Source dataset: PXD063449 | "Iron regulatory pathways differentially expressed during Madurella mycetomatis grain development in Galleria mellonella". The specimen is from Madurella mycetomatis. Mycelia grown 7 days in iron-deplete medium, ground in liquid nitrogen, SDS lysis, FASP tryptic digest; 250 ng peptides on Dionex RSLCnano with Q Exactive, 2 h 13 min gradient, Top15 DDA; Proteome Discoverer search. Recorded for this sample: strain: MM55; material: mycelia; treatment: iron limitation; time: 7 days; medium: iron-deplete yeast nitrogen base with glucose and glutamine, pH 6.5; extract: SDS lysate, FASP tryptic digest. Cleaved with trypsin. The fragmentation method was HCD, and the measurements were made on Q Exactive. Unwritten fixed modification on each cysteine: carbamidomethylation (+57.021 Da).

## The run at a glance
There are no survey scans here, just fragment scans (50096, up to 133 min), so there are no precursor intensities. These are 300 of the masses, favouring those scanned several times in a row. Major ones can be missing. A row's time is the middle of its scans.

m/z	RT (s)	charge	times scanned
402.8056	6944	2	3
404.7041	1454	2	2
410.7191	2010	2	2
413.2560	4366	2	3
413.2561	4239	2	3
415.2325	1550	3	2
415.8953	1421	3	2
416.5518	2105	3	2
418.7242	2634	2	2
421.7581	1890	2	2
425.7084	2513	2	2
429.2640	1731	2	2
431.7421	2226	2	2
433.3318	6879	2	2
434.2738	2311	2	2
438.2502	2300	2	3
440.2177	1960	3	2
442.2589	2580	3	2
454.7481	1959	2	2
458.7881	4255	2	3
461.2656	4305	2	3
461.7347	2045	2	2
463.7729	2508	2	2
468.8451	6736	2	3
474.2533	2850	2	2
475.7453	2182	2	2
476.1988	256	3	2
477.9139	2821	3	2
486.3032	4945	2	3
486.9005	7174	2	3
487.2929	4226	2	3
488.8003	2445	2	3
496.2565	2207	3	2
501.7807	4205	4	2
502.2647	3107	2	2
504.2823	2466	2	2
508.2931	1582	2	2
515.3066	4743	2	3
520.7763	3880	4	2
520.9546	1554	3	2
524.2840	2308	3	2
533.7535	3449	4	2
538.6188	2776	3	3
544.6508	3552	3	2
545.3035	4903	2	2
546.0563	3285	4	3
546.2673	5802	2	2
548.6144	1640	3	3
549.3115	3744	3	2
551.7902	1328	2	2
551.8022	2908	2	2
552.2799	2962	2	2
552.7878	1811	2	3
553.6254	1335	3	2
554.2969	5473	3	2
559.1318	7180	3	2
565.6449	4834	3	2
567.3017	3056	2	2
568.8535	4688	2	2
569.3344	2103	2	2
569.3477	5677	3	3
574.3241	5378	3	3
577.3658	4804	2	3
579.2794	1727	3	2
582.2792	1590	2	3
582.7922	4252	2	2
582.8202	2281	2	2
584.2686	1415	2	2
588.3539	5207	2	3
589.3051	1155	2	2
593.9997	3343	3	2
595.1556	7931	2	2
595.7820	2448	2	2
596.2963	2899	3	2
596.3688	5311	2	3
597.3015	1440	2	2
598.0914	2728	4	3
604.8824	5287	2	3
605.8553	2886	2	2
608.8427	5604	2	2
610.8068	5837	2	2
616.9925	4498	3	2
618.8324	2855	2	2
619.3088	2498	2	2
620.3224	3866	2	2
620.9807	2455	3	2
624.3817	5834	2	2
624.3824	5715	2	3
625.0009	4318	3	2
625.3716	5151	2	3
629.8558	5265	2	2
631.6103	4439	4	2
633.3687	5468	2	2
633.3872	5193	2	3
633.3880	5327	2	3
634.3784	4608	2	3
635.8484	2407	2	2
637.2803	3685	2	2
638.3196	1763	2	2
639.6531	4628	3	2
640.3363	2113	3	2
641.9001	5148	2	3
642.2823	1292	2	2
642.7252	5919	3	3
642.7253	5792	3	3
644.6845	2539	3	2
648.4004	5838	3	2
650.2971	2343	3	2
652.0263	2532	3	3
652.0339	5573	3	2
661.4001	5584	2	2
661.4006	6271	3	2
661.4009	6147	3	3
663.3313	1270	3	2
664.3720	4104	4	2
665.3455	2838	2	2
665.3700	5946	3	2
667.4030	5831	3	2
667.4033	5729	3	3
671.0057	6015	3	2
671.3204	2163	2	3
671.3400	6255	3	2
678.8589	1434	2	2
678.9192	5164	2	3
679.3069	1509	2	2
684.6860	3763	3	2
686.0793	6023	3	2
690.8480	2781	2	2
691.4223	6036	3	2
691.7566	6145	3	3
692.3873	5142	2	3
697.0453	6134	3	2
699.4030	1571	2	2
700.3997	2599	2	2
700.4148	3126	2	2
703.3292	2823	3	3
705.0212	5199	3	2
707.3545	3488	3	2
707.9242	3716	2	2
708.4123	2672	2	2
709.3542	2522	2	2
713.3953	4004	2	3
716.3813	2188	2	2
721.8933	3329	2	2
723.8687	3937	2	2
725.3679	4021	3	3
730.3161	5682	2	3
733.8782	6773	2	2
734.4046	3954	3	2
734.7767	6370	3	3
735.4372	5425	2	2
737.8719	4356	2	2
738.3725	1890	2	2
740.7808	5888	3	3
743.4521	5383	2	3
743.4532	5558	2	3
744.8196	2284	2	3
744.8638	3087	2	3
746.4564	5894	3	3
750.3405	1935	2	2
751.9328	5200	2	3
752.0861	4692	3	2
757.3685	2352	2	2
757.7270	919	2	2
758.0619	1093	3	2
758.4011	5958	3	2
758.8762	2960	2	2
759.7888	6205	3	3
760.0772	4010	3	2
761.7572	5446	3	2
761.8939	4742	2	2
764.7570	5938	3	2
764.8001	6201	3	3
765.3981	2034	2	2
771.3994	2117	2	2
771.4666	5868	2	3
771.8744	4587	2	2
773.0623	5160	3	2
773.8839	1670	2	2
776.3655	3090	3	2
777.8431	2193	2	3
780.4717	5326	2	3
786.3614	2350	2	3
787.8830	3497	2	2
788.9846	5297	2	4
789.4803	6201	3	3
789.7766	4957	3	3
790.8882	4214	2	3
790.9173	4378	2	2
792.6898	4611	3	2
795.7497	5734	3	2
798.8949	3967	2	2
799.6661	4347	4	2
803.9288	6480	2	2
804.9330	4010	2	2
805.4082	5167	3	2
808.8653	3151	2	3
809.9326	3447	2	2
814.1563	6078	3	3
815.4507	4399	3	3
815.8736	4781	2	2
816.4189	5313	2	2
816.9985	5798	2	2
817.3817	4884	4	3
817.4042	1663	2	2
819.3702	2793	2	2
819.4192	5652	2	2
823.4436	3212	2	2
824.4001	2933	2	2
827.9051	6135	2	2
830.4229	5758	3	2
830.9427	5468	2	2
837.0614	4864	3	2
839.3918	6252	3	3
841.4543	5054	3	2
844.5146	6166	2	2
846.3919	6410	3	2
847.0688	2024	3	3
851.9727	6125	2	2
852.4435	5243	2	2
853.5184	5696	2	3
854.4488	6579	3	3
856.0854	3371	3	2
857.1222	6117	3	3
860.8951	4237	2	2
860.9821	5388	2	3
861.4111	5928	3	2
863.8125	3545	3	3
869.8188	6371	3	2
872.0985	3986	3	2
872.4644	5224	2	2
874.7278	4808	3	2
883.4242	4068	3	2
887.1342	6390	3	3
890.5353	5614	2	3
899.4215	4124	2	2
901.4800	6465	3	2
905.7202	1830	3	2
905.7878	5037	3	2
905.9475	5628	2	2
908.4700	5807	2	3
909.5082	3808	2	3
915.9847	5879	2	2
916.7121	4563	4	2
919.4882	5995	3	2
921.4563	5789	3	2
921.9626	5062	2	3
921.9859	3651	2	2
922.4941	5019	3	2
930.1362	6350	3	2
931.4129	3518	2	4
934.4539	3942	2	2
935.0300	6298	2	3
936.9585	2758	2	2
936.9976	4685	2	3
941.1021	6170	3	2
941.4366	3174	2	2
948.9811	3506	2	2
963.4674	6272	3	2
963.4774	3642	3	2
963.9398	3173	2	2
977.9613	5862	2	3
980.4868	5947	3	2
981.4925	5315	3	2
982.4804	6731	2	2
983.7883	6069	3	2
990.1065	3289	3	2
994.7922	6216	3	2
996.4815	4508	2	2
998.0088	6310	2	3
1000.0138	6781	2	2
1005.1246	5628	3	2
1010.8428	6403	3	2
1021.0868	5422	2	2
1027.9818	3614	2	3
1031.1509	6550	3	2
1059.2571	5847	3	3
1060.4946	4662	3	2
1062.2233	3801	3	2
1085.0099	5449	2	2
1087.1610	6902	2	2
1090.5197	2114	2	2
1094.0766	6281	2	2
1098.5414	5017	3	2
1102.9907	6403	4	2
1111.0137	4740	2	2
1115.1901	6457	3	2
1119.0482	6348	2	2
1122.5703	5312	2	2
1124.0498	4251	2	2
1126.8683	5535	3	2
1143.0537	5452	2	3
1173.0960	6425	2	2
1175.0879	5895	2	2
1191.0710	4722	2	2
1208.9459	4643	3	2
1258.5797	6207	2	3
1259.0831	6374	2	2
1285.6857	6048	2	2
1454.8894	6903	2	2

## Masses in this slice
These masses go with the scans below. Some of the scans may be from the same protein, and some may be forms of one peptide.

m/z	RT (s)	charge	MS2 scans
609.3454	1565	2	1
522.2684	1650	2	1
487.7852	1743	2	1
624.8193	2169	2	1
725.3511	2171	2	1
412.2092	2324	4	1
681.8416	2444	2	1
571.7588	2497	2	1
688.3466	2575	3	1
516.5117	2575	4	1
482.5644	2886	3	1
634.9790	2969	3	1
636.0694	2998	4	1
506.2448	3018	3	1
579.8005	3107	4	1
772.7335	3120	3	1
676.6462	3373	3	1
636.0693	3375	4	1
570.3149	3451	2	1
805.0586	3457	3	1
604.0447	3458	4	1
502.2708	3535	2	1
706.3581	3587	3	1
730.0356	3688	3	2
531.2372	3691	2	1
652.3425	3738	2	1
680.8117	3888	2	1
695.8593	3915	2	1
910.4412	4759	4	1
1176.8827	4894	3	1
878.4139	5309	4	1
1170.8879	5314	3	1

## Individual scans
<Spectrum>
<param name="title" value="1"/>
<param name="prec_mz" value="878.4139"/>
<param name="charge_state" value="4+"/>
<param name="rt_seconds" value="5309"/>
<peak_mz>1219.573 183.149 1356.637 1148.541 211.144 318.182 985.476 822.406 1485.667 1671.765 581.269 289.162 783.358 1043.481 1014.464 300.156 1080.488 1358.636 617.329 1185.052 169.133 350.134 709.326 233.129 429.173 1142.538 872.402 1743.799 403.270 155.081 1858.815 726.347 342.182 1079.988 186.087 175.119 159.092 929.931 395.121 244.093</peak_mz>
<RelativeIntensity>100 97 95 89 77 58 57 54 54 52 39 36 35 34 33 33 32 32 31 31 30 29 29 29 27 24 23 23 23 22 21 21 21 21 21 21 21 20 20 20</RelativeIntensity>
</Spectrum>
Proposed peptide: ANQDPVTGPYVPLMGIDAWEHAYYLQYENR (0.99)
Protein: Superoxide dismutase (MMYC01_204721, A0A175W7X9)
What each peak is: 175.119: y1, 289.162: y2, 581.269: y4, 709.326: y5, 822.406: y6, 985.476: y7, 1148.541: y8, 1219.573: y9, 1356.637: y10, 1485.667: y11, 1671.765: y12, 1014.464: y16^2, 1079.988: y17^2, 1185.052: y19^2, 186.087: b2, 429.173: b4, 726.347: b7, 783.358: b8, 1043.481: b10, 1142.538: b11, 155.081: internal GP, 183.149: internal PL-CO, 211.144: internal PL, 244.093: internal QD, 300.156: internal IDA, 342.182: internal PLM, 159.092: imm(W), 1080.488: y17^2 iso1

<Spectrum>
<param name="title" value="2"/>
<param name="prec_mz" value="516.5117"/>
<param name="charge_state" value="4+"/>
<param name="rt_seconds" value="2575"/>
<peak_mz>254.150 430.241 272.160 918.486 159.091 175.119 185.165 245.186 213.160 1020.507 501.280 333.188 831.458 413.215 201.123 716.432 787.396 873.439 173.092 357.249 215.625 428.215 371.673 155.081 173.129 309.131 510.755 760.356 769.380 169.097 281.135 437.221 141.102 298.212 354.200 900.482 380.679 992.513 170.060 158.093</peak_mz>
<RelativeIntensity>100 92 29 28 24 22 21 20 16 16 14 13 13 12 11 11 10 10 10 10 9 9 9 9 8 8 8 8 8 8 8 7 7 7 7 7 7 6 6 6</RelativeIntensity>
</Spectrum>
Proposed peptide: GGGHLNHSLFWENLAPASR (0.90)
Protein: Superoxide dismutase (MMYC01_204721, A0A175W7X9)
What each peak is: 175.119: y1, 333.188: y3, 430.241: y4, 215.625: y4^2, 501.280: y5, 309.131: b4, 760.356: b8, 380.679: b8^2, 873.439: b9, 437.221: b9^2, 1020.507: b10, 510.755: b10^2, 158.093: y1-NH3, 413.215: y4-NH3, 371.673: b8-H2O^2, 428.215: b9-H2O^2, 281.135: a4, 992.513: a10, 141.102: internal AP-CO, 169.097: internal AP, 173.129: internal SL-CO, 201.123: internal SL, 159.091: imm(W)

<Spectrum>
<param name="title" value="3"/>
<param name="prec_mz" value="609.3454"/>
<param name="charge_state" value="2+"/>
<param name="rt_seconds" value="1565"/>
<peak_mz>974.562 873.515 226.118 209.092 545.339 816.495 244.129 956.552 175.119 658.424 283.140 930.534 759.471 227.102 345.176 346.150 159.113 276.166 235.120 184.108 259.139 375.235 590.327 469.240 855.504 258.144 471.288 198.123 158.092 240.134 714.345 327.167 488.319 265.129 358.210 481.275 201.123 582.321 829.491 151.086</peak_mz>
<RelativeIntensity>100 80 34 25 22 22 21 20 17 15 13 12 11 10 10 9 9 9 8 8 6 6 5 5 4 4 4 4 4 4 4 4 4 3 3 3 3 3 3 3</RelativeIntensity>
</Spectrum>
Proposed peptide: DKTGGTLGLVTR (0.99)
Protein: Superoxide dismutase (MMYC01_204721, A0A175W7X9)
What each peak is: 175.119: y1, 276.166: y2, 375.235: y3, 488.319: y4, 545.339: y5, 658.424: y6, 759.471: y7, 816.495: y8, 873.515: y9, 974.562: y10, 244.129: b2, 345.176: b3, 158.092: y1-NH3, 259.139: y2-NH3, 358.210: y3-NH3, 471.288: y4-NH3, 855.504: y9-H2O, 956.552: y10-H2O, 226.118: b2-H2O, 227.102: b2-NH3, 327.167: b3-H2O, 201.123: internal VT

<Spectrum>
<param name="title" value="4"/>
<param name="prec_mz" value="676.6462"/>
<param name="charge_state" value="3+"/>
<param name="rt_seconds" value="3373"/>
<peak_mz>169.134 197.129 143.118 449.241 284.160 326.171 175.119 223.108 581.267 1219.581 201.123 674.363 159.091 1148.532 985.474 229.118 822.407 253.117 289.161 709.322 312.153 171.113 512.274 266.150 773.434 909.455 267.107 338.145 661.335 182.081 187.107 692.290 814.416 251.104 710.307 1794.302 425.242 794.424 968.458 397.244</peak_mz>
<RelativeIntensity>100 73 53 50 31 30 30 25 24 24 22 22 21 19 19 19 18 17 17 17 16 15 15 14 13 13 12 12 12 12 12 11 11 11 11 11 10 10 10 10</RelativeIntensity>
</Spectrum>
Against scan 1, this peptide measures about 1482.71 Da lighter. Recurring here: that scan's y1, y2, y4, y5, y6, y7, y8 and y9.
Proposed peptide: GIDAWEHAYYLQYENR (0.99)
Protein: Superoxide dismutase (MMYC01_204721, A0A175W7X9)
What each peak is: 175.119: y1, 289.161: y2, 581.267: y4, 709.322: y5, 822.407: y6, 985.474: y7, 1148.532: y8, 1219.581: y9, 171.113: b2, 692.290: y5-NH3, 968.458: y7-NH3, 143.118: a2, 338.145: internal EHA, 159.091: imm(W)

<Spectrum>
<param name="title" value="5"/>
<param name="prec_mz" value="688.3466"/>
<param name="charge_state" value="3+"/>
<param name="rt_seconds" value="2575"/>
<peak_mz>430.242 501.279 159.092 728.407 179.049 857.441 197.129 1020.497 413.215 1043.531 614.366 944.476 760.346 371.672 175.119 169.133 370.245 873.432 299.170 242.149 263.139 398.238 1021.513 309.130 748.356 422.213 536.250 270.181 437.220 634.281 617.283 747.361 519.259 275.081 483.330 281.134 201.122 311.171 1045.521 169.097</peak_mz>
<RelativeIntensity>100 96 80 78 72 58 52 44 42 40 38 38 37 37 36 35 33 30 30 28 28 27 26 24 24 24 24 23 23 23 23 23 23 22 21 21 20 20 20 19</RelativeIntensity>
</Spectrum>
The same neutral mass as scan 2, in a different charge state and at about the same time. Recurring here: that scan's b4, b8, b9, b9^2, b10, y1, y4 and y5.
Proposed peptide: GGGHLNHSLFWENLAPASR (0.99)
Protein: Superoxide dismutase (MMYC01_204721, A0A175W7X9)
What each peak is: 175.119: y1, 430.242: y4, 501.279: y5, 614.366: y6, 728.407: y7, 857.441: y8, 1043.531: y9, 309.130: b4, 422.213: b5, 536.250: b6, 760.346: b8, 873.432: b9, 437.220: b9^2, 1020.497: b10, 413.215: y4-NH3, 299.170: y6-NH3^2, 371.672: b8-H2O^2, 281.134: a4, 169.097: internal AP, 201.122: internal SL, 159.092: imm(W)

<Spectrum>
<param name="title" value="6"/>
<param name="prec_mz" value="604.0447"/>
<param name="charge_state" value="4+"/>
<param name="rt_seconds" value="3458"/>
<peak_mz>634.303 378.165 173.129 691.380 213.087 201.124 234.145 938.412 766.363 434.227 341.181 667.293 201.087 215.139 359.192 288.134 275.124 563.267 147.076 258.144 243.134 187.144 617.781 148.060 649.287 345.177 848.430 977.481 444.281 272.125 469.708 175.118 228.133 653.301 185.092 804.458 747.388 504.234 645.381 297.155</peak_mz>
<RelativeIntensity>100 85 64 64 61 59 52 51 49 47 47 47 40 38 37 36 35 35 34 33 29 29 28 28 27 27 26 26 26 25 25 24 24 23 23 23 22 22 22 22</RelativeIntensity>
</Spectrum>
Proposed peptide: HHQTYVN[+0.9840]GLNSALETIAEAESK (0.90)
Protein: Superoxide dismutase (MMYC01_204721, A0A175W7X9)
What each peak is: 234.145: y2, 434.227: y4, 563.267: y5, 634.303: y6, 747.388: y7, 848.430: y8, 977.481: y9, 275.124: b2, 504.234: b4, 667.293: b5, 766.363: b6, 938.412: b8, 469.708: b8^2, 345.177: y3-H2O, 649.287: b5-H2O, 617.781: b11-H2O^2, 653.301: b12-H2O^2, 187.144: internal TI-CO, 201.087: internal AE, 215.139: internal TI, 228.133: internal LN, 243.134: internal LE, 272.125: internal VN[+0.9840]G, 378.165: internal YVN[+0.9840]

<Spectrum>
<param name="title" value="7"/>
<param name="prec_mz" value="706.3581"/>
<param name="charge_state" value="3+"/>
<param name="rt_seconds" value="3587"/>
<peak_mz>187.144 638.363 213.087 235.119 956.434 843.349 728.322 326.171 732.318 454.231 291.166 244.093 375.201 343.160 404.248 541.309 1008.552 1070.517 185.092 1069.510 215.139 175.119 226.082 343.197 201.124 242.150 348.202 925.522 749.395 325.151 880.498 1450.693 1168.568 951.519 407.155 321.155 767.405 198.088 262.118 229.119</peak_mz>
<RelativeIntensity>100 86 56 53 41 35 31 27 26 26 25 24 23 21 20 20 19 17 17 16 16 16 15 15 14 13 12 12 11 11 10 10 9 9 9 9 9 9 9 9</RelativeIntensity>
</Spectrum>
Proposed peptide: TLPDLQYDYGALEPHISGK (0.99)
Protein: Superoxide dismutase (MMYC01_204721, A0A175W7X9)
What each peak is: 291.166: y3, 404.248: y4, 541.309: y5, 638.363: y6, 767.405: y7, 880.498: y8, 951.519: y9, 1008.552: y10, 215.139: b2, 749.395: y7-H2O, 375.201: y7-H2O^2, 187.144: a2, 242.150: internal GAL, 326.171: internal LPD, 348.202: internal PHI, 407.155: internal QYD, 454.231: internal PDLQ, 732.318: internal PDLQYD

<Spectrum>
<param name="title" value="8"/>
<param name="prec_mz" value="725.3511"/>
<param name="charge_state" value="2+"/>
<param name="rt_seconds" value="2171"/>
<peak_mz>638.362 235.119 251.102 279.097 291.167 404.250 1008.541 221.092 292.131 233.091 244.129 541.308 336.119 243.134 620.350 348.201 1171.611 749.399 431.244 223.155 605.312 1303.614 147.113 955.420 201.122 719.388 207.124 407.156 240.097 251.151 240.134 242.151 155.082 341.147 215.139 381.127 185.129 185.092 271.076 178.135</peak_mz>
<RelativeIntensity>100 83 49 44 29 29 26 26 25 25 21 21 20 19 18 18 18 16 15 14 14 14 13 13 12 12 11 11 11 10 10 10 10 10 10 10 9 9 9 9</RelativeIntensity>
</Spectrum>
Against scan 7, the neutral mass is about 667.36 Da lighter. Recurring here: scan 7's y3, y4, y5, y6 and y10.
Proposed peptide: YDYGALEPHISGK (0.99)
Protein: Superoxide dismutase (MMYC01_204721, A0A175W7X9)
What each peak is: 147.113: y1, 291.167: y3, 404.250: y4, 541.308: y5, 638.362: y6, 1008.541: y10, 1171.611: y11, 279.097: b2, 620.350: y6-H2O, 749.399: y7-H2O, 251.102: a2, 185.129: internal AL, 201.122: internal IS, 207.124: internal PH-CO, 215.139: internal LE-CO, 221.092: internal YG, 223.155: internal HI-CO, 235.119: internal PH, 242.151: internal GAL, 243.134: internal LE, 251.151: internal HI, 292.131: internal YGA, 336.119: internal DYG, 348.201: internal PHI, 407.156: internal DYGA

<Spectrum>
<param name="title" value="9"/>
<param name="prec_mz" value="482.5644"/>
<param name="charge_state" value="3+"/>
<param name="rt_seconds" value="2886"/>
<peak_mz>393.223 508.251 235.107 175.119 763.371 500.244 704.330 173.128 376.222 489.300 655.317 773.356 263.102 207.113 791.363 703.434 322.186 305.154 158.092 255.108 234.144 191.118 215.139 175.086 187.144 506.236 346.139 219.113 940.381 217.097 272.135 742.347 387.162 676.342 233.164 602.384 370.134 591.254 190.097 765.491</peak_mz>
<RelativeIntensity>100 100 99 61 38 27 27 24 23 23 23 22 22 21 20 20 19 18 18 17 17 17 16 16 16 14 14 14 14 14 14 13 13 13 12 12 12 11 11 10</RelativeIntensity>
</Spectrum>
Proposed peptide: IDRDFGSFDAFR (0.99)
Protein: Superoxide dismutase (MMYC01_204721, A0A175W7X9)
What each peak is: 175.119: y1, 322.186: y2, 393.223: y3, 508.251: y4, 655.317: y5, 742.347: y6, 500.244: b4, 704.330: b6, 791.363: b7, 158.092: y1-NH3, 773.356: b7-H2O, 676.342: a6, 763.371: a7, 191.118: internal AF-CO, 207.113: internal SF-CO, 217.097: internal SF-H2O, 219.113: internal AF, 235.107: internal SF, 263.102: internal DF, 272.135: internal DR, 387.162: internal DRD

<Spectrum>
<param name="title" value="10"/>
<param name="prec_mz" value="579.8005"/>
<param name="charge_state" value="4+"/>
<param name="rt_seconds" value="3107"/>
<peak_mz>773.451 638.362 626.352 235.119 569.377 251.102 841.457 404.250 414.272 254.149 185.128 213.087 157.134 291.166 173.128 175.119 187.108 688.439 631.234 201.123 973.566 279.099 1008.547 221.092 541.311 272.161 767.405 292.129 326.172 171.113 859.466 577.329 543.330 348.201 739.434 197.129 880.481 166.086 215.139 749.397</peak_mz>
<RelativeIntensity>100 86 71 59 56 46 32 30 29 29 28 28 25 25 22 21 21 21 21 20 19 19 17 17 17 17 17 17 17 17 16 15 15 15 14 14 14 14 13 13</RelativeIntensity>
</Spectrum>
Compared with scan 7, the neutral mass is about 199.12 Da heavier. Shared peaks include scan 7's y3, y4, y5, y6, y7, y8 and y10.
Proposed peptide: KATLPDLQYDYGALEPHISGK (0.99)
Protein: Superoxide dismutase (MMYC01_204721, A0A175W7X9)
What each peak is: 291.166: y3, 404.250: y4, 541.311: y5, 638.362: y6, 767.405: y7, 880.481: y8, 1008.547: y10, 414.272: b4, 626.352: b6, 739.434: b7, 187.108: y2-NH3, 749.397: y7-H2O, 292.129: internal YGA, 326.172: internal LPD, 348.201: internal PHI

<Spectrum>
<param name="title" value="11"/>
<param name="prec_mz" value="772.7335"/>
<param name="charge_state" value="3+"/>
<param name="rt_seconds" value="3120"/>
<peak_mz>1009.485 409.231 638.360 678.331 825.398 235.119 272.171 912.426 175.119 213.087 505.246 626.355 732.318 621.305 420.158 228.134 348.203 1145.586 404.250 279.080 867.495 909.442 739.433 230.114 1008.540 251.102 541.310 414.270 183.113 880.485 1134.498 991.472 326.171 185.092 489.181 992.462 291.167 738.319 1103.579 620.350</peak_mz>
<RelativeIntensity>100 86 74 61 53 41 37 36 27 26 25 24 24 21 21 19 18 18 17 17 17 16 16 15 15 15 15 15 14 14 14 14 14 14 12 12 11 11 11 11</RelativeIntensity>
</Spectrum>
Same neutral mass as scan 10, at another charge and at about the same time. Recurring here: scan 10's b6, b7, y3, y4, y5, y6, y8 and y10.
Proposed peptide: KATLPDLQYDYGALEPHISGK (0.99)
Protein: Superoxide dismutase (MMYC01_204721, A0A175W7X9)
What each peak is: 291.167: y3, 404.250: y4, 541.310: y5, 638.360: y6, 880.485: y8, 1008.540: y10, 414.270: b4, 626.355: b6, 739.433: b7, 867.495: b8, 1145.586: b10, 620.350: y6-H2O, 183.113: b2-NH3, 326.171: internal LPD, 348.203: internal PHI, 732.318: internal PDLQYD

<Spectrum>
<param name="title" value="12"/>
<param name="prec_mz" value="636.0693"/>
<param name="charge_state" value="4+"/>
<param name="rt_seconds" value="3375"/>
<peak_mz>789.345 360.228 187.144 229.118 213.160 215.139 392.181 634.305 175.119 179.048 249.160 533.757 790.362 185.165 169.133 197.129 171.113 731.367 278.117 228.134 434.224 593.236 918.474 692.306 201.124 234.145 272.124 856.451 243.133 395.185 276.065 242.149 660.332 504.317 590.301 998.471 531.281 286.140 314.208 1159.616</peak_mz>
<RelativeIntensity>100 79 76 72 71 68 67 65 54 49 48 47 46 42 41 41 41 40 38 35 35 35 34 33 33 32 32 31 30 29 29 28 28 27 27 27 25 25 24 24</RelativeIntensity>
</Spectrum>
Compared with scan 6, this peptide measures about 128.10 Da heavier. The peaks in common include that scan's y2, y4 and y6. Shifted by that mass, divided by the ion's charge: scan 6's b8^2 to 533.757 (b9^2 here).
Proposed peptide: KHHQTYVN[+0.9840]GLNSALETIAEAESK (0.80)
Protein: Superoxide dismutase (MMYC01_204721, A0A175W7X9), if the peptide is right
What each peak is: 234.145: y2, 434.224: y4, 634.305: y6, 531.281: b4, 533.757: b9^2, 590.301: b10^2, 660.332: b18^3

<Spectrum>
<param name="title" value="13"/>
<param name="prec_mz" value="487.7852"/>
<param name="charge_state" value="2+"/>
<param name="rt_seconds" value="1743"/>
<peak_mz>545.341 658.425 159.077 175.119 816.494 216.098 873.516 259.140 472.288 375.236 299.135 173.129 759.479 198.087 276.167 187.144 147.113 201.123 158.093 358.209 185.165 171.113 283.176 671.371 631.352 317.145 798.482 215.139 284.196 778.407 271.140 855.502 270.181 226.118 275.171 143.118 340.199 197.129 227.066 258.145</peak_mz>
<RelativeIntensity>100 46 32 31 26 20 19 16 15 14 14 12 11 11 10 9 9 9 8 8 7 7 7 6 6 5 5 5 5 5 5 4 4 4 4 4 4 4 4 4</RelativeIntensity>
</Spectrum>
Against scan 3, the neutral mass is about 243.12 Da lighter. Recurring here: scan 3's y1, y2, y3, y5, y6, y7, y8 and y9.
Proposed peptide: TGGTLGLVTR (0.99)
Protein: Superoxide dismutase (MMYC01_204721, A0A175W7X9)
What each peak is: 175.119: y1, 276.167: y2, 375.236: y3, 545.341: y5, 658.425: y6, 759.479: y7, 816.494: y8, 873.516: y9, 159.077: b2, 216.098: b3, 317.145: b4, 158.093: y1-NH3, 259.140: y2-NH3, 358.209: y3-NH3, 798.482: y8-H2O, 855.502: y9-H2O, 198.087: b3-H2O, 299.135: b4-H2O, 143.118: internal LG-CO, 171.113: internal LG, 173.129: internal VT-CO, 187.144: internal TL-CO, 197.129: internal TL-H2O, 201.123: internal VT, 215.139: internal TL, 270.181: internal GLV, 284.196: internal LGL

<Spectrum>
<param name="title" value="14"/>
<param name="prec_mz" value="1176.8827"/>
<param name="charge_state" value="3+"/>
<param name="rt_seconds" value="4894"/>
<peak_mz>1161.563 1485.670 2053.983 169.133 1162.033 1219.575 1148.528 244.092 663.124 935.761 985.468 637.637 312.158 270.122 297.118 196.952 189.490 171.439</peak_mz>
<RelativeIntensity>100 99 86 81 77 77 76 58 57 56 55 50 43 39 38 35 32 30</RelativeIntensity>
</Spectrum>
Proposed peptide: ANQDPVTGPYVPLM[+15.9949]GIDAWEHAYYLQYENR selected as M+2 (0.45); alternatively AN[+0.9840]QDPVTGPYVPLM[+15.9949]GIDAWEHAYYLQYENR selected as M+1 (0.15)
Deamidation and a 13C precursor both add about 1 Da.
Protein: Superoxide dismutase (MMYC01_204721, A0A175W7X9), if the peptide is right
What each peak is for the leading candidate: 985.468: y7, 1148.528: y8, 1219.575: y9, 1485.670: y11, 297.118: b3-NH3

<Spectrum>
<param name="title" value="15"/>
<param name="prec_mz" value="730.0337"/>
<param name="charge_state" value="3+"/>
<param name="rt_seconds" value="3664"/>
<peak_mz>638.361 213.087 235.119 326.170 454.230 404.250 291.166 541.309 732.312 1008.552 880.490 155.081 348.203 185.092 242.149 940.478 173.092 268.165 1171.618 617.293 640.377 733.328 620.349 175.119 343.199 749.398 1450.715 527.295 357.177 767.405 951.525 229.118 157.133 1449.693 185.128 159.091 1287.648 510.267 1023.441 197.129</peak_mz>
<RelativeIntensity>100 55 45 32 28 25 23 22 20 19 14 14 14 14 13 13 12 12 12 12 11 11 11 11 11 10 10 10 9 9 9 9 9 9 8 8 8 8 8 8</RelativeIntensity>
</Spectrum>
Against scan 7, the neutral mass is about 71.03 Da heavier. Recurring here: that scan's y3, y4, y5, y6, y7, y8, y9 and y10.
Proposed peptide: ATLPDLQYDYGALEPHISGK (0.99)
Protein: Superoxide dismutase (MMYC01_204721, A0A175W7X9)
What each peak is: 291.166: y3, 404.250: y4, 541.309: y5, 638.361: y6, 767.405: y7, 880.490: y8, 951.525: y9, 1008.552: y10, 1171.618: y11, 1449.693: y13, 173.092: b2, 620.349: y6-H2O, 749.398: y7-H2O, 155.081: b2-H2O, 268.165: b3-H2O, 157.133: internal AL-CO, 185.092: internal PD-CO, 185.128: internal AL, 213.087: internal PD, 229.118: internal DL, 235.119: internal PH, 242.149: internal LQ, 326.170: internal LPD, 348.203: internal PHI, 357.177: internal DLQ, 454.230: internal PDLQ, 617.293: internal PDLQY

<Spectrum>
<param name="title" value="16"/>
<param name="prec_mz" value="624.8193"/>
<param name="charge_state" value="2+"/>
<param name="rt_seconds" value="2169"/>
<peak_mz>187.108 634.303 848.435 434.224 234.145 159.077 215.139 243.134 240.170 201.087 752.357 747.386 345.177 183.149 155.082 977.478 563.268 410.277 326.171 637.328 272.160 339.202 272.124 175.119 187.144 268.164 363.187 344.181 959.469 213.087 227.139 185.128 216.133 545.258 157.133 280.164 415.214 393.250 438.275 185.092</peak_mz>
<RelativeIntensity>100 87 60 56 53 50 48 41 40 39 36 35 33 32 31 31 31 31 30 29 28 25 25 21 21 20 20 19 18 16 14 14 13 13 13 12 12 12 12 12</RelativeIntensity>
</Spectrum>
Against scan 6, this peptide measures about 1164.53 Da lighter. Recurring here: scan 6's y2, y4, y5, y6, y7, y8 and y9.
Proposed peptide: SALETIAEAESK (0.99)
Protein: Superoxide dismutase (MMYC01_204721, A0A175W7X9)
What each peak is: 234.145: y2, 363.187: y3, 434.224: y4, 563.268: y5, 634.303: y6, 747.386: y7, 848.435: y8, 977.478: y9, 159.077: b2, 272.160: b3, 216.133: y2-H2O, 345.177: y3-H2O, 545.258: y5-H2O, 959.469: y9-H2O, 157.133: internal AL-CO, 185.128: internal AL, 187.144: internal TI-CO, 201.087: internal AE, 215.139: internal TI, 243.134: internal LE, 272.124: internal AEA, 326.171: internal LET-H2O, 344.181: internal LET

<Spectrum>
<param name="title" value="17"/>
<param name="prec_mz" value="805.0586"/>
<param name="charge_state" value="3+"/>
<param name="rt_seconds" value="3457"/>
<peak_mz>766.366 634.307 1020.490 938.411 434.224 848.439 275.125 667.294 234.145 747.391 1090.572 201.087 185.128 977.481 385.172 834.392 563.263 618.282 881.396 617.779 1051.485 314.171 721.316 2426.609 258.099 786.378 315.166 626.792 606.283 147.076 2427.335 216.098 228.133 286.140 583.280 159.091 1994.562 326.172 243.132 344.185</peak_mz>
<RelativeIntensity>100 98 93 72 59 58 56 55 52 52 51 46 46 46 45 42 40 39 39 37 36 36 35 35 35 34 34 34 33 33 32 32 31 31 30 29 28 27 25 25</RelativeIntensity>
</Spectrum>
Same neutral mass as scan 6, in a different charge state and at about the same time. Recurring here: that scan's b8, y2, y4, y5, y6, y7, y8 and y9.
Proposed peptide: HHQTYVN[+0.9840]GLNSALETIAEAESK (0.99)
Protein: Superoxide dismutase (MMYC01_204721, A0A175W7X9)
What each peak is: 234.145: y2, 434.224: y4, 563.263: y5, 634.307: y6, 747.391: y7, 848.439: y8, 977.481: y9, 1090.572: y10, 275.125: b2, 667.294: b5, 766.366: b6, 881.396: b7, 938.411: b8, 1051.485: b9, 583.280: b10^2, 626.792: b11^2, 385.172: b3-H2O, 617.779: b11-H2O^2, 618.282: b11-NH3^2, 185.128: internal AL, 201.087: internal AE, 228.133: internal LN, 286.140: internal N[+0.9840]GL, 314.171: internal ALE, 315.166: internal LNS, 326.172: internal LET-H2O, 344.185: internal LET

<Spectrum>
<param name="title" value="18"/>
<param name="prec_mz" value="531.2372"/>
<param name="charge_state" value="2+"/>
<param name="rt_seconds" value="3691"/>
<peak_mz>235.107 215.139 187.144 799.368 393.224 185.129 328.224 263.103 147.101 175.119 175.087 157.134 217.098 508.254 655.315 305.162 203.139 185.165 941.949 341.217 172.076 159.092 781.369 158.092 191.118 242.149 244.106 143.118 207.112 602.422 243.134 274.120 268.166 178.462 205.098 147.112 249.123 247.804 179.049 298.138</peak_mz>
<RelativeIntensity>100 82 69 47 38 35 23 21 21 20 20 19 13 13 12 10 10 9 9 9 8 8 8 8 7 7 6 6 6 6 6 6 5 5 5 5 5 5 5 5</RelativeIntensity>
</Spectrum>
Relative to scan 9, this peptide measures about 384.21 Da lighter. The peaks in common include scan 9's y1, y3, y4 and y5.
Proposed peptide: DFGSFDAFR (0.99)
Protein: Superoxide dismutase (MMYC01_204721, A0A175W7X9)
What each peak is: 175.119: y1, 393.224: y3, 508.254: y4, 655.315: y5, 799.368: y7, 263.103: b2, 158.092: y1-NH3, 305.162: y2-NH3, 781.369: y7-H2O, 235.107: a2

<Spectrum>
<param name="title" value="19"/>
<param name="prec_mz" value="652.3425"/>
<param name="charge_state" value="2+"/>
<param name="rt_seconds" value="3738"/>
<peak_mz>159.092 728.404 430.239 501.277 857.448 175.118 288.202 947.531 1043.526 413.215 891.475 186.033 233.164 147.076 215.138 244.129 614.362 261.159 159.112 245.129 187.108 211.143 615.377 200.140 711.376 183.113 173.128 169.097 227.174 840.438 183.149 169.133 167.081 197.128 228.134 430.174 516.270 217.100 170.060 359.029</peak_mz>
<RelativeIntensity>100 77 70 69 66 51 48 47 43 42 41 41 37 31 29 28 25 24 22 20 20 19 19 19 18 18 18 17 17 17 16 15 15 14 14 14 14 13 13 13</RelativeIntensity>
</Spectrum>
Relative to scan 2, this peptide measures about 759.35 Da lighter. Shared peaks include scan 2's y1, y4 and y5. Moved by the same mass: that scan's b10 to 261.159 (b2 here).
Proposed peptide: LFWENLAPASR (0.99)
Protein: Superoxide dismutase (MMYC01_204721, A0A175W7X9)
What each peak is: 175.118: y1, 430.239: y4, 501.277: y5, 614.362: y6, 728.404: y7, 857.448: y8, 1043.526: y9, 261.159: b2, 413.215: y4-NH3, 711.376: y7-NH3, 233.164: a2, 169.097: internal AP, 200.140: internal NL-CO, 228.134: internal NL, 430.174: internal WEN, 159.092: imm(W)

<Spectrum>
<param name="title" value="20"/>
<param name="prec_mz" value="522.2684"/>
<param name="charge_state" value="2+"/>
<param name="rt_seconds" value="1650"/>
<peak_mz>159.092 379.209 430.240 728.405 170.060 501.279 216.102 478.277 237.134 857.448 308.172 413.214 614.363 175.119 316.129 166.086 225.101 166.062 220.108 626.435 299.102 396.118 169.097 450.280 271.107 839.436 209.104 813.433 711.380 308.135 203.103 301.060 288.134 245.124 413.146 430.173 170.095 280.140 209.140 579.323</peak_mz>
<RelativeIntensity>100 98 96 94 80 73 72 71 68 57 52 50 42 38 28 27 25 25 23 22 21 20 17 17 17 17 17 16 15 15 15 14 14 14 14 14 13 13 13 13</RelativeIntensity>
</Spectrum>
Relative to scan 19, the neutral mass is about 260.15 Da lighter. The peaks in common include that scan's y1, y4, y5, y6, y7 and y8.
Proposed peptide: WENLAPASR (0.99)
Protein: Superoxide dismutase (MMYC01_204721, A0A175W7X9)
What each peak is: 175.119: y1, 430.240: y4, 501.279: y5, 614.363: y6, 728.405: y7, 857.448: y8, 316.129: b2, 430.173: b3, 245.124: y2-NH3, 413.214: y4-NH3, 711.380: y7-NH3, 839.436: y8-H2O, 413.146: b3-NH3, 288.134: a2, 169.097: internal AP, 159.092: imm(W)

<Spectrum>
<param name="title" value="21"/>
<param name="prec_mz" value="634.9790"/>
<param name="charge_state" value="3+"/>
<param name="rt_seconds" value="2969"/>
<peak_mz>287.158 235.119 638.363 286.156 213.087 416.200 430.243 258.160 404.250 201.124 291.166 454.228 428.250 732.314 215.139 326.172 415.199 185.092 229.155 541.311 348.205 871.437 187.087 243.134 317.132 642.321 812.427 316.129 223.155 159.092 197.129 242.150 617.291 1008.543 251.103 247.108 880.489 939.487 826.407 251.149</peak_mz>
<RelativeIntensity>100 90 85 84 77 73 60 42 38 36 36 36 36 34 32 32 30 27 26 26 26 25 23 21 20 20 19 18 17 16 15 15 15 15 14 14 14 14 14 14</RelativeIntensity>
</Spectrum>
Compared with scan 7, the neutral mass is about 214.14 Da lighter. Recurring here: that scan's y3, y4, y5, y6, y8 and y10.
Proposed peptide: PDLQYDYGALEPHISGK (0.99)
Protein: Superoxide dismutase (MMYC01_204721, A0A175W7X9)
What each peak is: 291.166: y3, 404.250: y4, 541.311: y5, 638.363: y6, 880.489: y8, 1008.543: y10, 213.087: b2, 326.172: b3, 454.228: b4, 617.291: b5, 732.314: b6, 185.092: a2, 242.150: internal GAL, 348.205: internal PHI

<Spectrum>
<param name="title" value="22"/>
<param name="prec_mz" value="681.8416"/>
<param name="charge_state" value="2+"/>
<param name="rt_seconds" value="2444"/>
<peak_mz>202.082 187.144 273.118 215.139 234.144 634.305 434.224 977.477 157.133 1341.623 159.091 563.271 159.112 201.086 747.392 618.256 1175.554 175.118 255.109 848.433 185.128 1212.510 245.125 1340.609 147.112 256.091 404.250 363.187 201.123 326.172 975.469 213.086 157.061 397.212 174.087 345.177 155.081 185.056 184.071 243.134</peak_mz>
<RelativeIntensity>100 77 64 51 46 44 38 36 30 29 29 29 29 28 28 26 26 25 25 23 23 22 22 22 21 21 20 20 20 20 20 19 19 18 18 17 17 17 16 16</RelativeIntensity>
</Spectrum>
Against scan 16, the neutral mass is about 114.04 Da heavier. Shared peaks include that scan's y2, y3, y4, y5, y6, y7, y8 and y9. Shifted by that mass: scan 16's b2 to 273.118 (b3 here).
Proposed peptide: NSALETIAEAESK (0.99)
Protein: Superoxide dismutase (MMYC01_204721, A0A175W7X9)
What each peak is: 147.112: y1, 234.144: y2, 363.187: y3, 434.224: y4, 563.271: y5, 634.305: y6, 747.392: y7, 848.433: y8, 977.477: y9, 202.082: b2, 273.118: b3, 345.177: y3-H2O, 184.071: b2-H2O, 185.056: b2-NH3, 255.109: b3-H2O, 256.091: b3-NH3, 174.087: a2, 245.125: a3, 157.133: internal AL-CO, 185.128: internal AL, 187.144: internal TI-CO, 201.086: internal AE, 215.139: internal TI, 243.134: internal LE

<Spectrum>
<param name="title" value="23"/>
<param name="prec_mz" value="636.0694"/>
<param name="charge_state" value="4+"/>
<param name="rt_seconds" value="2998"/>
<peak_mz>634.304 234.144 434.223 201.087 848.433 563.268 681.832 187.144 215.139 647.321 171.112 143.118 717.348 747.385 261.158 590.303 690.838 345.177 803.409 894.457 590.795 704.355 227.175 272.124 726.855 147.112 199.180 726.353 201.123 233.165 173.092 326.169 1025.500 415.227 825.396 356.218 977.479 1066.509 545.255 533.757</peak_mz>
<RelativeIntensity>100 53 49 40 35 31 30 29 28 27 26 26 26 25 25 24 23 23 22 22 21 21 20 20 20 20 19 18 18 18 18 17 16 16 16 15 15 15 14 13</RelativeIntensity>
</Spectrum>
Compared with scan 17, the neutral mass is about 128.09 Da heavier. The peaks in common include scan 17's y2, y4, y5, y6, y7, y8 and y9. Moved by the same mass, divided by the ion's charge: that scan's b6 to 894.457 (b7 here), b8 to 1066.509 (b9 here), b10^2 to 647.321 (b11^2 here), b11^2 to 690.838 (b12^2 here).
Proposed peptide: KHHQTYVN[+0.9840]GLNSALETIAEAESK (0.90)
Protein: Superoxide dismutase (MMYC01_204721, A0A175W7X9)
What each peak is: 147.112: y1, 234.144: y2, 434.223: y4, 563.268: y5, 634.304: y6, 747.385: y7, 848.433: y8, 977.479: y9, 681.832: y13^2, 894.457: b7, 1066.509: b9, 533.757: b9^2, 590.303: b10^2, 647.321: b11^2, 690.838: b12^2, 726.353: b13^2, 345.177: y3-H2O, 173.092: y3-H2O^2, 545.255: y5-H2O, 717.348: b13-H2O^2, 143.118: internal GL-CO, 171.112: internal GL, 187.144: internal TI-CO, 201.087: internal AE, 215.139: internal TI, 272.124: internal VN[+0.9840]G, 726.855: b13^2 iso1

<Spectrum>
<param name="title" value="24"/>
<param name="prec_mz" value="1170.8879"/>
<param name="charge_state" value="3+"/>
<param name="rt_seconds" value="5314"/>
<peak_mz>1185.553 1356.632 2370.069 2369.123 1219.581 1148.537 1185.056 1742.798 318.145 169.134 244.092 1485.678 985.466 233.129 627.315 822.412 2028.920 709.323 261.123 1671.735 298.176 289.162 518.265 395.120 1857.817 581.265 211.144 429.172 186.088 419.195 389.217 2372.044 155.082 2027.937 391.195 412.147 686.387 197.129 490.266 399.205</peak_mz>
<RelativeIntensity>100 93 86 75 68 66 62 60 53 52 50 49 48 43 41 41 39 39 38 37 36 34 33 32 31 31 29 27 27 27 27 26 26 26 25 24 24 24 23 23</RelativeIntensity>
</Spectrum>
Same neutral mass as scan 1, at another charge and at about the same time. Recurring here: scan 1's y6, y7, y8, y9, y10, y11, y12 and y19^2.
Proposed peptide: ANQDPVTGPYVPLMGIDAWEHAYYLQYENR (0.99)
Protein: Superoxide dismutase (MMYC01_204721, A0A175W7X9)
What each peak is: 289.162: y2, 581.265: y4, 709.323: y5, 822.412: y6, 985.466: y7, 1148.537: y8, 1219.581: y9, 1356.632: y10, 1485.678: y11, 1671.735: y12, 1742.798: y13, 1857.817: y14, 2027.937: y16, 2369.123: y19, 1185.056: y19^2, 186.088: b2, 429.172: b4, 412.147: b4-NH3, 155.082: internal GP, 169.134: internal PV-CO, 197.129: internal PV, 211.144: internal PL, 233.129: internal PY-CO, 244.092: internal QD, 261.123: internal PY, 298.176: internal PVT, 318.145: internal GPY, 399.205: internal PLMG, 419.195: internal TGPY, 627.315: internal PLMGID, 1185.553: y19^2 iso1

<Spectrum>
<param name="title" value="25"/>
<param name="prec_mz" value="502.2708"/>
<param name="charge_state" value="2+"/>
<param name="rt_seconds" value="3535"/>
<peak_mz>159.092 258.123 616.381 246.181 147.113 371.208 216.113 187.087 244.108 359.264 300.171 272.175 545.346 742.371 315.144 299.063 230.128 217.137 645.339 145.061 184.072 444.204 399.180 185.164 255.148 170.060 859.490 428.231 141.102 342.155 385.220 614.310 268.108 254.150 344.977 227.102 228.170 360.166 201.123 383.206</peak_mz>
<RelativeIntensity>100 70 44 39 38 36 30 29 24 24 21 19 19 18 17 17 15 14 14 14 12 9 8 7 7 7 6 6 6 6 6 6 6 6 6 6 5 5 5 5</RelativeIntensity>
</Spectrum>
Proposed peptide: GSGWAWLVK (0.99)
Protein: Superoxide dismutase (MMYC01_204721, A0A175W7X9)
What each peak is: 147.113: y1, 246.181: y2, 359.264: y3, 545.346: y4, 616.381: y5, 859.490: y7, 145.061: b2, 228.170: y2-H2O, 184.072: b3-H2O, 216.113: internal GW-CO, 230.128: internal WA-CO, 244.108: internal GW, 258.123: internal WA, 272.175: internal WL-CO, 300.171: internal WL, 315.144: internal GWA, 371.208: internal AWL, 444.204: internal WAW, 159.092: imm(W)

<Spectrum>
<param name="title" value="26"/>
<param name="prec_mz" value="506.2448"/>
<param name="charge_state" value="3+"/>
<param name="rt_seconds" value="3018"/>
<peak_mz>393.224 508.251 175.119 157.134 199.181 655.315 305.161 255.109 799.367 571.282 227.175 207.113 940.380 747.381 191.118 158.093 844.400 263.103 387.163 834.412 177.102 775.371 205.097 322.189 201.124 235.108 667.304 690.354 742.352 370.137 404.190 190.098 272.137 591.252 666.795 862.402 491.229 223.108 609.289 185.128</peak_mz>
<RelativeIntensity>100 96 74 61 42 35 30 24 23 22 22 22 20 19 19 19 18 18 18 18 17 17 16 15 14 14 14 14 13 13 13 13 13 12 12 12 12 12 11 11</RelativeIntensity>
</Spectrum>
Against scan 9, this peptide measures about 71.04 Da heavier. The peaks in common include that scan's y1, y2, y3, y4, y5 and y6. Shifted by that mass: that scan's b4 to 571.282 (b5 here), b6 to 775.371 (b7 here), b7 to 862.402 (b8 here).
Proposed peptide: AIDRDFGSFDAFR (0.99)
Protein: Superoxide dismutase (MMYC01_204721, A0A175W7X9)
What each peak is: 175.119: y1, 322.189: y2, 393.224: y3, 508.251: y4, 655.315: y5, 742.352: y6, 799.367: y7, 609.289: y10^2, 666.795: y11^2, 185.128: b2, 571.282: b5, 775.371: b7, 862.402: b8, 158.093: y1-NH3, 305.161: y2-NH3, 491.229: y4-NH3, 844.400: b8-H2O, 157.134: a2, 747.381: a7, 834.412: a8, 177.102: internal FG-CO, 205.097: internal FG, 207.113: internal SF-CO, 235.108: internal SF, 263.103: internal DF, 272.137: internal DR, 387.163: internal DRD

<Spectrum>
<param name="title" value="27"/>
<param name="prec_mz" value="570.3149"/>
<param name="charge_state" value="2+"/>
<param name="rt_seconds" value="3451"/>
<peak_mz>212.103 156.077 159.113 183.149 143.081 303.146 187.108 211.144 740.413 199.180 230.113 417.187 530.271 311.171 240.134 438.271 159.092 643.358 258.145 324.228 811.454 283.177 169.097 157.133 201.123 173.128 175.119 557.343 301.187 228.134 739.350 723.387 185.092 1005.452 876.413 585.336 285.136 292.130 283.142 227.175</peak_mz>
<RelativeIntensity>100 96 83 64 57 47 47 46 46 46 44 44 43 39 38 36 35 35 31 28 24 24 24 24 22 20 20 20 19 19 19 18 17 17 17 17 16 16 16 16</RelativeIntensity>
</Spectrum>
Proposed peptide: AASVAPLLNFH (0.99)
Protein: Superoxide dismutase (MMYC01_204721, A0A175W7X9)
What each peak is: 156.077: y1, 303.146: y2, 417.187: y3, 530.271: y4, 643.358: y5, 740.413: y6, 811.454: y7, 143.081: b2, 230.113: b3, 285.136: y2-H2O, 723.387: y6-NH3, 212.103: b3-H2O, 311.171: b4-H2O, 159.113: internal SV-CO, 169.097: internal AP, 183.149: internal PL-CO, 187.108: internal SV, 199.180: internal LL-CO, 211.144: internal PL, 227.175: internal LL, 228.134: internal LN, 240.134: internal ASV-H2O, 258.145: internal ASV, 324.228: internal PLL, 438.271: internal PLLN, 585.336: internal PLLNF

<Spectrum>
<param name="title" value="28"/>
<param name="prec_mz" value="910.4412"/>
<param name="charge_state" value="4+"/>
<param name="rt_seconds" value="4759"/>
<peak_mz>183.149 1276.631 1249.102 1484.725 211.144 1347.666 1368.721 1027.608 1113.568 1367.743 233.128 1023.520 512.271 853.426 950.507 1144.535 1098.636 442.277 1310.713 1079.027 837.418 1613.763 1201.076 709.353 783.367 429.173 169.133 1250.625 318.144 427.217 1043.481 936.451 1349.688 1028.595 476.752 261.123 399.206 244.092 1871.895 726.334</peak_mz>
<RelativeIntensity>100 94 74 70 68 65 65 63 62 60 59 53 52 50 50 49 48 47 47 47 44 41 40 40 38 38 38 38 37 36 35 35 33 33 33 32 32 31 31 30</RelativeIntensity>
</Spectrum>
Compared with scan 24, the neutral mass is about 128.09 Da heavier. Recurring here: that scan's b4. Moved by the same mass: scan 24's y4 to 709.353 (y5 here), y5 to 837.418 (y6 here), y6 to 950.507 (y7 here), y7 to 1113.568 (y8 here), y8 to 1276.631 (y9 here).
Proposed peptide: ANQDPVTGPYVPLMGIDAWEHAYYLQYENRK (0.90)
Protein: Superoxide dismutase (MMYC01_204721, A0A175W7X9)
What each peak is: 709.353: y5, 837.418: y6, 950.507: y7, 1113.568: y8, 1276.631: y9, 1347.666: y10, 1484.725: y11, 1613.763: y12, 1249.102: y20^2, 429.173: b4, 726.334: b7, 783.367: b8, 1043.481: b10, 318.144: internal GPY, 399.206: internal PLMG

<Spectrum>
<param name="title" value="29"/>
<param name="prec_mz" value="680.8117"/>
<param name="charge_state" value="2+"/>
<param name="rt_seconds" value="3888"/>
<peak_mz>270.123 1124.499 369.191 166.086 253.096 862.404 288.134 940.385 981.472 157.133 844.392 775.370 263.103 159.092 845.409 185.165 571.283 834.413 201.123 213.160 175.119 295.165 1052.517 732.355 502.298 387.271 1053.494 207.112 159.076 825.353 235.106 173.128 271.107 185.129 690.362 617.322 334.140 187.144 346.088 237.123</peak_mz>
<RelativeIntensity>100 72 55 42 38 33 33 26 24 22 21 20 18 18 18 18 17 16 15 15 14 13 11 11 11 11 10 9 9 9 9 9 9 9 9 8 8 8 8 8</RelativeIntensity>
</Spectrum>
Relative to scan 26, the neutral mass is about 156.10 Da lighter. The peaks in common include that scan's b2, b5, b7 and b8. Shifted by that mass: that scan's y2 to 166.086 (y1 here), y3 to 237.123 (y2 here).
Proposed peptide: AIDRDFGSFDAF (0.99)
Protein: Superoxide dismutase (MMYC01_204721, A0A175W7X9)
What each peak is: 166.086: y1, 237.123: y2, 185.129: b2, 571.283: b5, 775.370: b7, 862.404: b8, 1124.499: b10, 334.140: y3-H2O, 844.392: b8-H2O, 157.133: a2, 834.413: a8

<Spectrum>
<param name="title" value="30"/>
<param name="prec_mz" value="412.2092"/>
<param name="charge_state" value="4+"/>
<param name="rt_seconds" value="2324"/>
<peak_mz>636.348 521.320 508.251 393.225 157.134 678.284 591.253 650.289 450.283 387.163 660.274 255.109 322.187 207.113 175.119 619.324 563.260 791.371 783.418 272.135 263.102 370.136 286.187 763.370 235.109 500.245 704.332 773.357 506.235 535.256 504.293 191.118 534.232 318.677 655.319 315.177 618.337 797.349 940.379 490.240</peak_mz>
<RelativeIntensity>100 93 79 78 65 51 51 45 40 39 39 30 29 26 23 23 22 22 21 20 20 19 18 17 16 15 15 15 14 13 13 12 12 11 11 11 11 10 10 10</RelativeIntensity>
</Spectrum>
Proposed peptide: AIDRDFGSFDAFRK selected as M+1 (0.85)
Protein: Superoxide dismutase (MMYC01_204721, A0A175W7X9)
What each peak is: 450.283: y3, 521.320: y4, 636.348: y5, 318.677: y5^2, 783.418: y6, 500.245: b13^3, 286.187: y2-NH3, 504.293: y4-NH3, 618.337: y5-H2O, 619.324: y5-NH3, 157.134: a2, 387.163: internal DRD, 490.240: internal DAFR, 534.232: internal DRDF

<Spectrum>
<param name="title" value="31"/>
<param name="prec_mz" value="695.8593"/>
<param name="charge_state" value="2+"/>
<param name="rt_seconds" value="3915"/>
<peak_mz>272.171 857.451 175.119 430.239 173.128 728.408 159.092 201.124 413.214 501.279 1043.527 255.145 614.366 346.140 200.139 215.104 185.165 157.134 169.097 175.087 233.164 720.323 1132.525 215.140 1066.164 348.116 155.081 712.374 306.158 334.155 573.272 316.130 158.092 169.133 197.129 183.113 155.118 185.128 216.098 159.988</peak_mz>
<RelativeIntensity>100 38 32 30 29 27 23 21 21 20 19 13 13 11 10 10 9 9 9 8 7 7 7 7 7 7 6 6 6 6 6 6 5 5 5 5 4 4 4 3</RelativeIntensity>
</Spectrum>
Against scan 19, this peptide measures about 87.03 Da heavier. Recurring here: scan 19's y1, y4, y5, y6, y7, y8 and y9.
Proposed peptide: SLFWENLAPASR (0.99)
Protein: Superoxide dismutase (MMYC01_204721, A0A175W7X9)
What each peak is: 175.119: y1, 430.239: y4, 501.279: y5, 614.366: y6, 728.408: y7, 857.451: y8, 1043.527: y9, 201.124: b2, 158.092: y1-NH3, 413.214: y4-NH3, 183.113: b2-H2O, 173.128: a2, 157.134: internal LA-CO, 169.097: internal AP, 185.128: internal LA, 306.158: internal FW-CO, 316.130: internal WE, 334.155: internal FW, 159.092: imm(W)

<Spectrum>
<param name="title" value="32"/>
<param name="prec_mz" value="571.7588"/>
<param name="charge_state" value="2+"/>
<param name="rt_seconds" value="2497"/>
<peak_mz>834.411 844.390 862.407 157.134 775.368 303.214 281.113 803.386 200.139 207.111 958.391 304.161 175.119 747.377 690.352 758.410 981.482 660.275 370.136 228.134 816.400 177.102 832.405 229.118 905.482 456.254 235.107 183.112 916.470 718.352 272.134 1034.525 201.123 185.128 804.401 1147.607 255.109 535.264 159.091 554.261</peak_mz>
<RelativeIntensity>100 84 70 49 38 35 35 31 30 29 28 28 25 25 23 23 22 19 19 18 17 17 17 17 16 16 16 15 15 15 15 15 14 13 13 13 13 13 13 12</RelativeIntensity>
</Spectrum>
Relative to scan 29, the neutral mass is about 218.11 Da lighter. Recurring here: that scan's b2, b7 and b8.
Proposed peptide: AIDRDFGSFD (0.99)
Protein: Superoxide dismutase (MMYC01_204721, A0A175W7X9)
What each peak is: 281.113: y2, 958.391: y8, 185.128: b2, 456.254: b4, 718.352: b6, 775.368: b7, 862.407: b8, 554.261: b5-NH3, 844.390: b8-H2O, 157.134: a2, 690.352: a6, 747.377: a7, 834.411: a8

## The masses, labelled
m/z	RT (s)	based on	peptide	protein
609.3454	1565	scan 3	DKTGGTLGLVTR	Superoxide dismutase (A0A175W7X9)
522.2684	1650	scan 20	WENLAPASR	Superoxide dismutase (A0A175W7X9)
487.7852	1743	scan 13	TGGTLGLVTR	Superoxide dismutase (A0A175W7X9)
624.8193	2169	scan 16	SALETIAEAESK	Superoxide dismutase (A0A175W7X9)
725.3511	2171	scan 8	YDYGALEPHISGK	Superoxide dismutase (A0A175W7X9)
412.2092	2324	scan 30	AIDRDFGSFDAFRK selected as M+1	Superoxide dismutase (A0A175W7X9)
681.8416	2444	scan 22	NSALETIAEAESK	Superoxide dismutase (A0A175W7X9)
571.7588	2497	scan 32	AIDRDFGSFD	Superoxide dismutase (A0A175W7X9)
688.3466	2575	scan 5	GGGHLNHSLFWENLAPASR	Superoxide dismutase (A0A175W7X9)
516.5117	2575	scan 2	GGGHLNHSLFWENLAPASR	Superoxide dismutase (A0A175W7X9)
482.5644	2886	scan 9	IDRDFGSFDAFR	Superoxide dismutase (A0A175W7X9)
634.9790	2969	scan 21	PDLQYDYGALEPHISGK	Superoxide dismutase (A0A175W7X9)
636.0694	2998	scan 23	KHHQTYVN[+0.9840]GLNSALETIAEAESK	Superoxide dismutase (A0A175W7X9)
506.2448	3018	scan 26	AIDRDFGSFDAFR	Superoxide dismutase (A0A175W7X9)
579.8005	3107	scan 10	KATLPDLQYDYGALEPHISGK	Superoxide dismutase (A0A175W7X9)
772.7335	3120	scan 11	KATLPDLQYDYGALEPHISGK	Superoxide dismutase (A0A175W7X9)
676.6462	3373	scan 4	GIDAWEHAYYLQYENR	Superoxide dismutase (A0A175W7X9)
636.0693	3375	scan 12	KHHQTYVN[+0.9840]GLNSALETIAEAESK (uncertain)	Superoxide dismutase (A0A175W7X9), if the peptide is right
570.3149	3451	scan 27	AASVAPLLNFH	Superoxide dismutase (A0A175W7X9)
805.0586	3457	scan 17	HHQTYVN[+0.9840]GLNSALETIAEAESK	Superoxide dismutase (A0A175W7X9)
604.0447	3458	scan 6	HHQTYVN[+0.9840]GLNSALETIAEAESK	Superoxide dismutase (A0A175W7X9)
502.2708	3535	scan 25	GSGWAWLVK	Superoxide dismutase (A0A175W7X9)
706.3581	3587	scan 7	TLPDLQYDYGALEPHISGK	Superoxide dismutase (A0A175W7X9)
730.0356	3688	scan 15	ATLPDLQYDYGALEPHISGK	Superoxide dismutase (A0A175W7X9)
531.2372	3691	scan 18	DFGSFDAFR	Superoxide dismutase (A0A175W7X9)
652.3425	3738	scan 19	LFWENLAPASR	Superoxide dismutase (A0A175W7X9)
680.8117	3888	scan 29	AIDRDFGSFDAF	Superoxide dismutase (A0A175W7X9)
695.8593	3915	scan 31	SLFWENLAPASR	Superoxide dismutase (A0A175W7X9)
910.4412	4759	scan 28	ANQDPVTGPYVPLMGIDAWEHAYYLQYENRK	Superoxide dismutase (A0A175W7X9)
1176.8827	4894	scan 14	ANQDPVTGPYVPLM[+15.9949]GIDAWEHAYYLQYENR selected as M+2 (only a guess)	Superoxide dismutase (A0A175W7X9), if the peptide is right
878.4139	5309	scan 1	ANQDPVTGPYVPLMGIDAWEHAYYLQYENR	Superoxide dismutase (A0A175W7X9)
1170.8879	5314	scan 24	ANQDPVTGPYVPLMGIDAWEHAYYLQYENR	Superoxide dismutase (A0A175W7X9)

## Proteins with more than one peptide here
- Scans 1, 2, 3, 4, 5, 6, 7, 8, 9, 10, 11, 13, 15, 16, 17, 18, 19, 20, 21, 22, 23, 24, 25, 26, 27, 28, 29, 30, 31 and 32: 26 peptides of Superoxide dismutase (MMYC01_204721, A0A175W7X9). These scans cover residues 37-57, 65-87, 93-122, 135-148 and 159-210 of its 233 residues. Scans 12 and 14 may belong here too.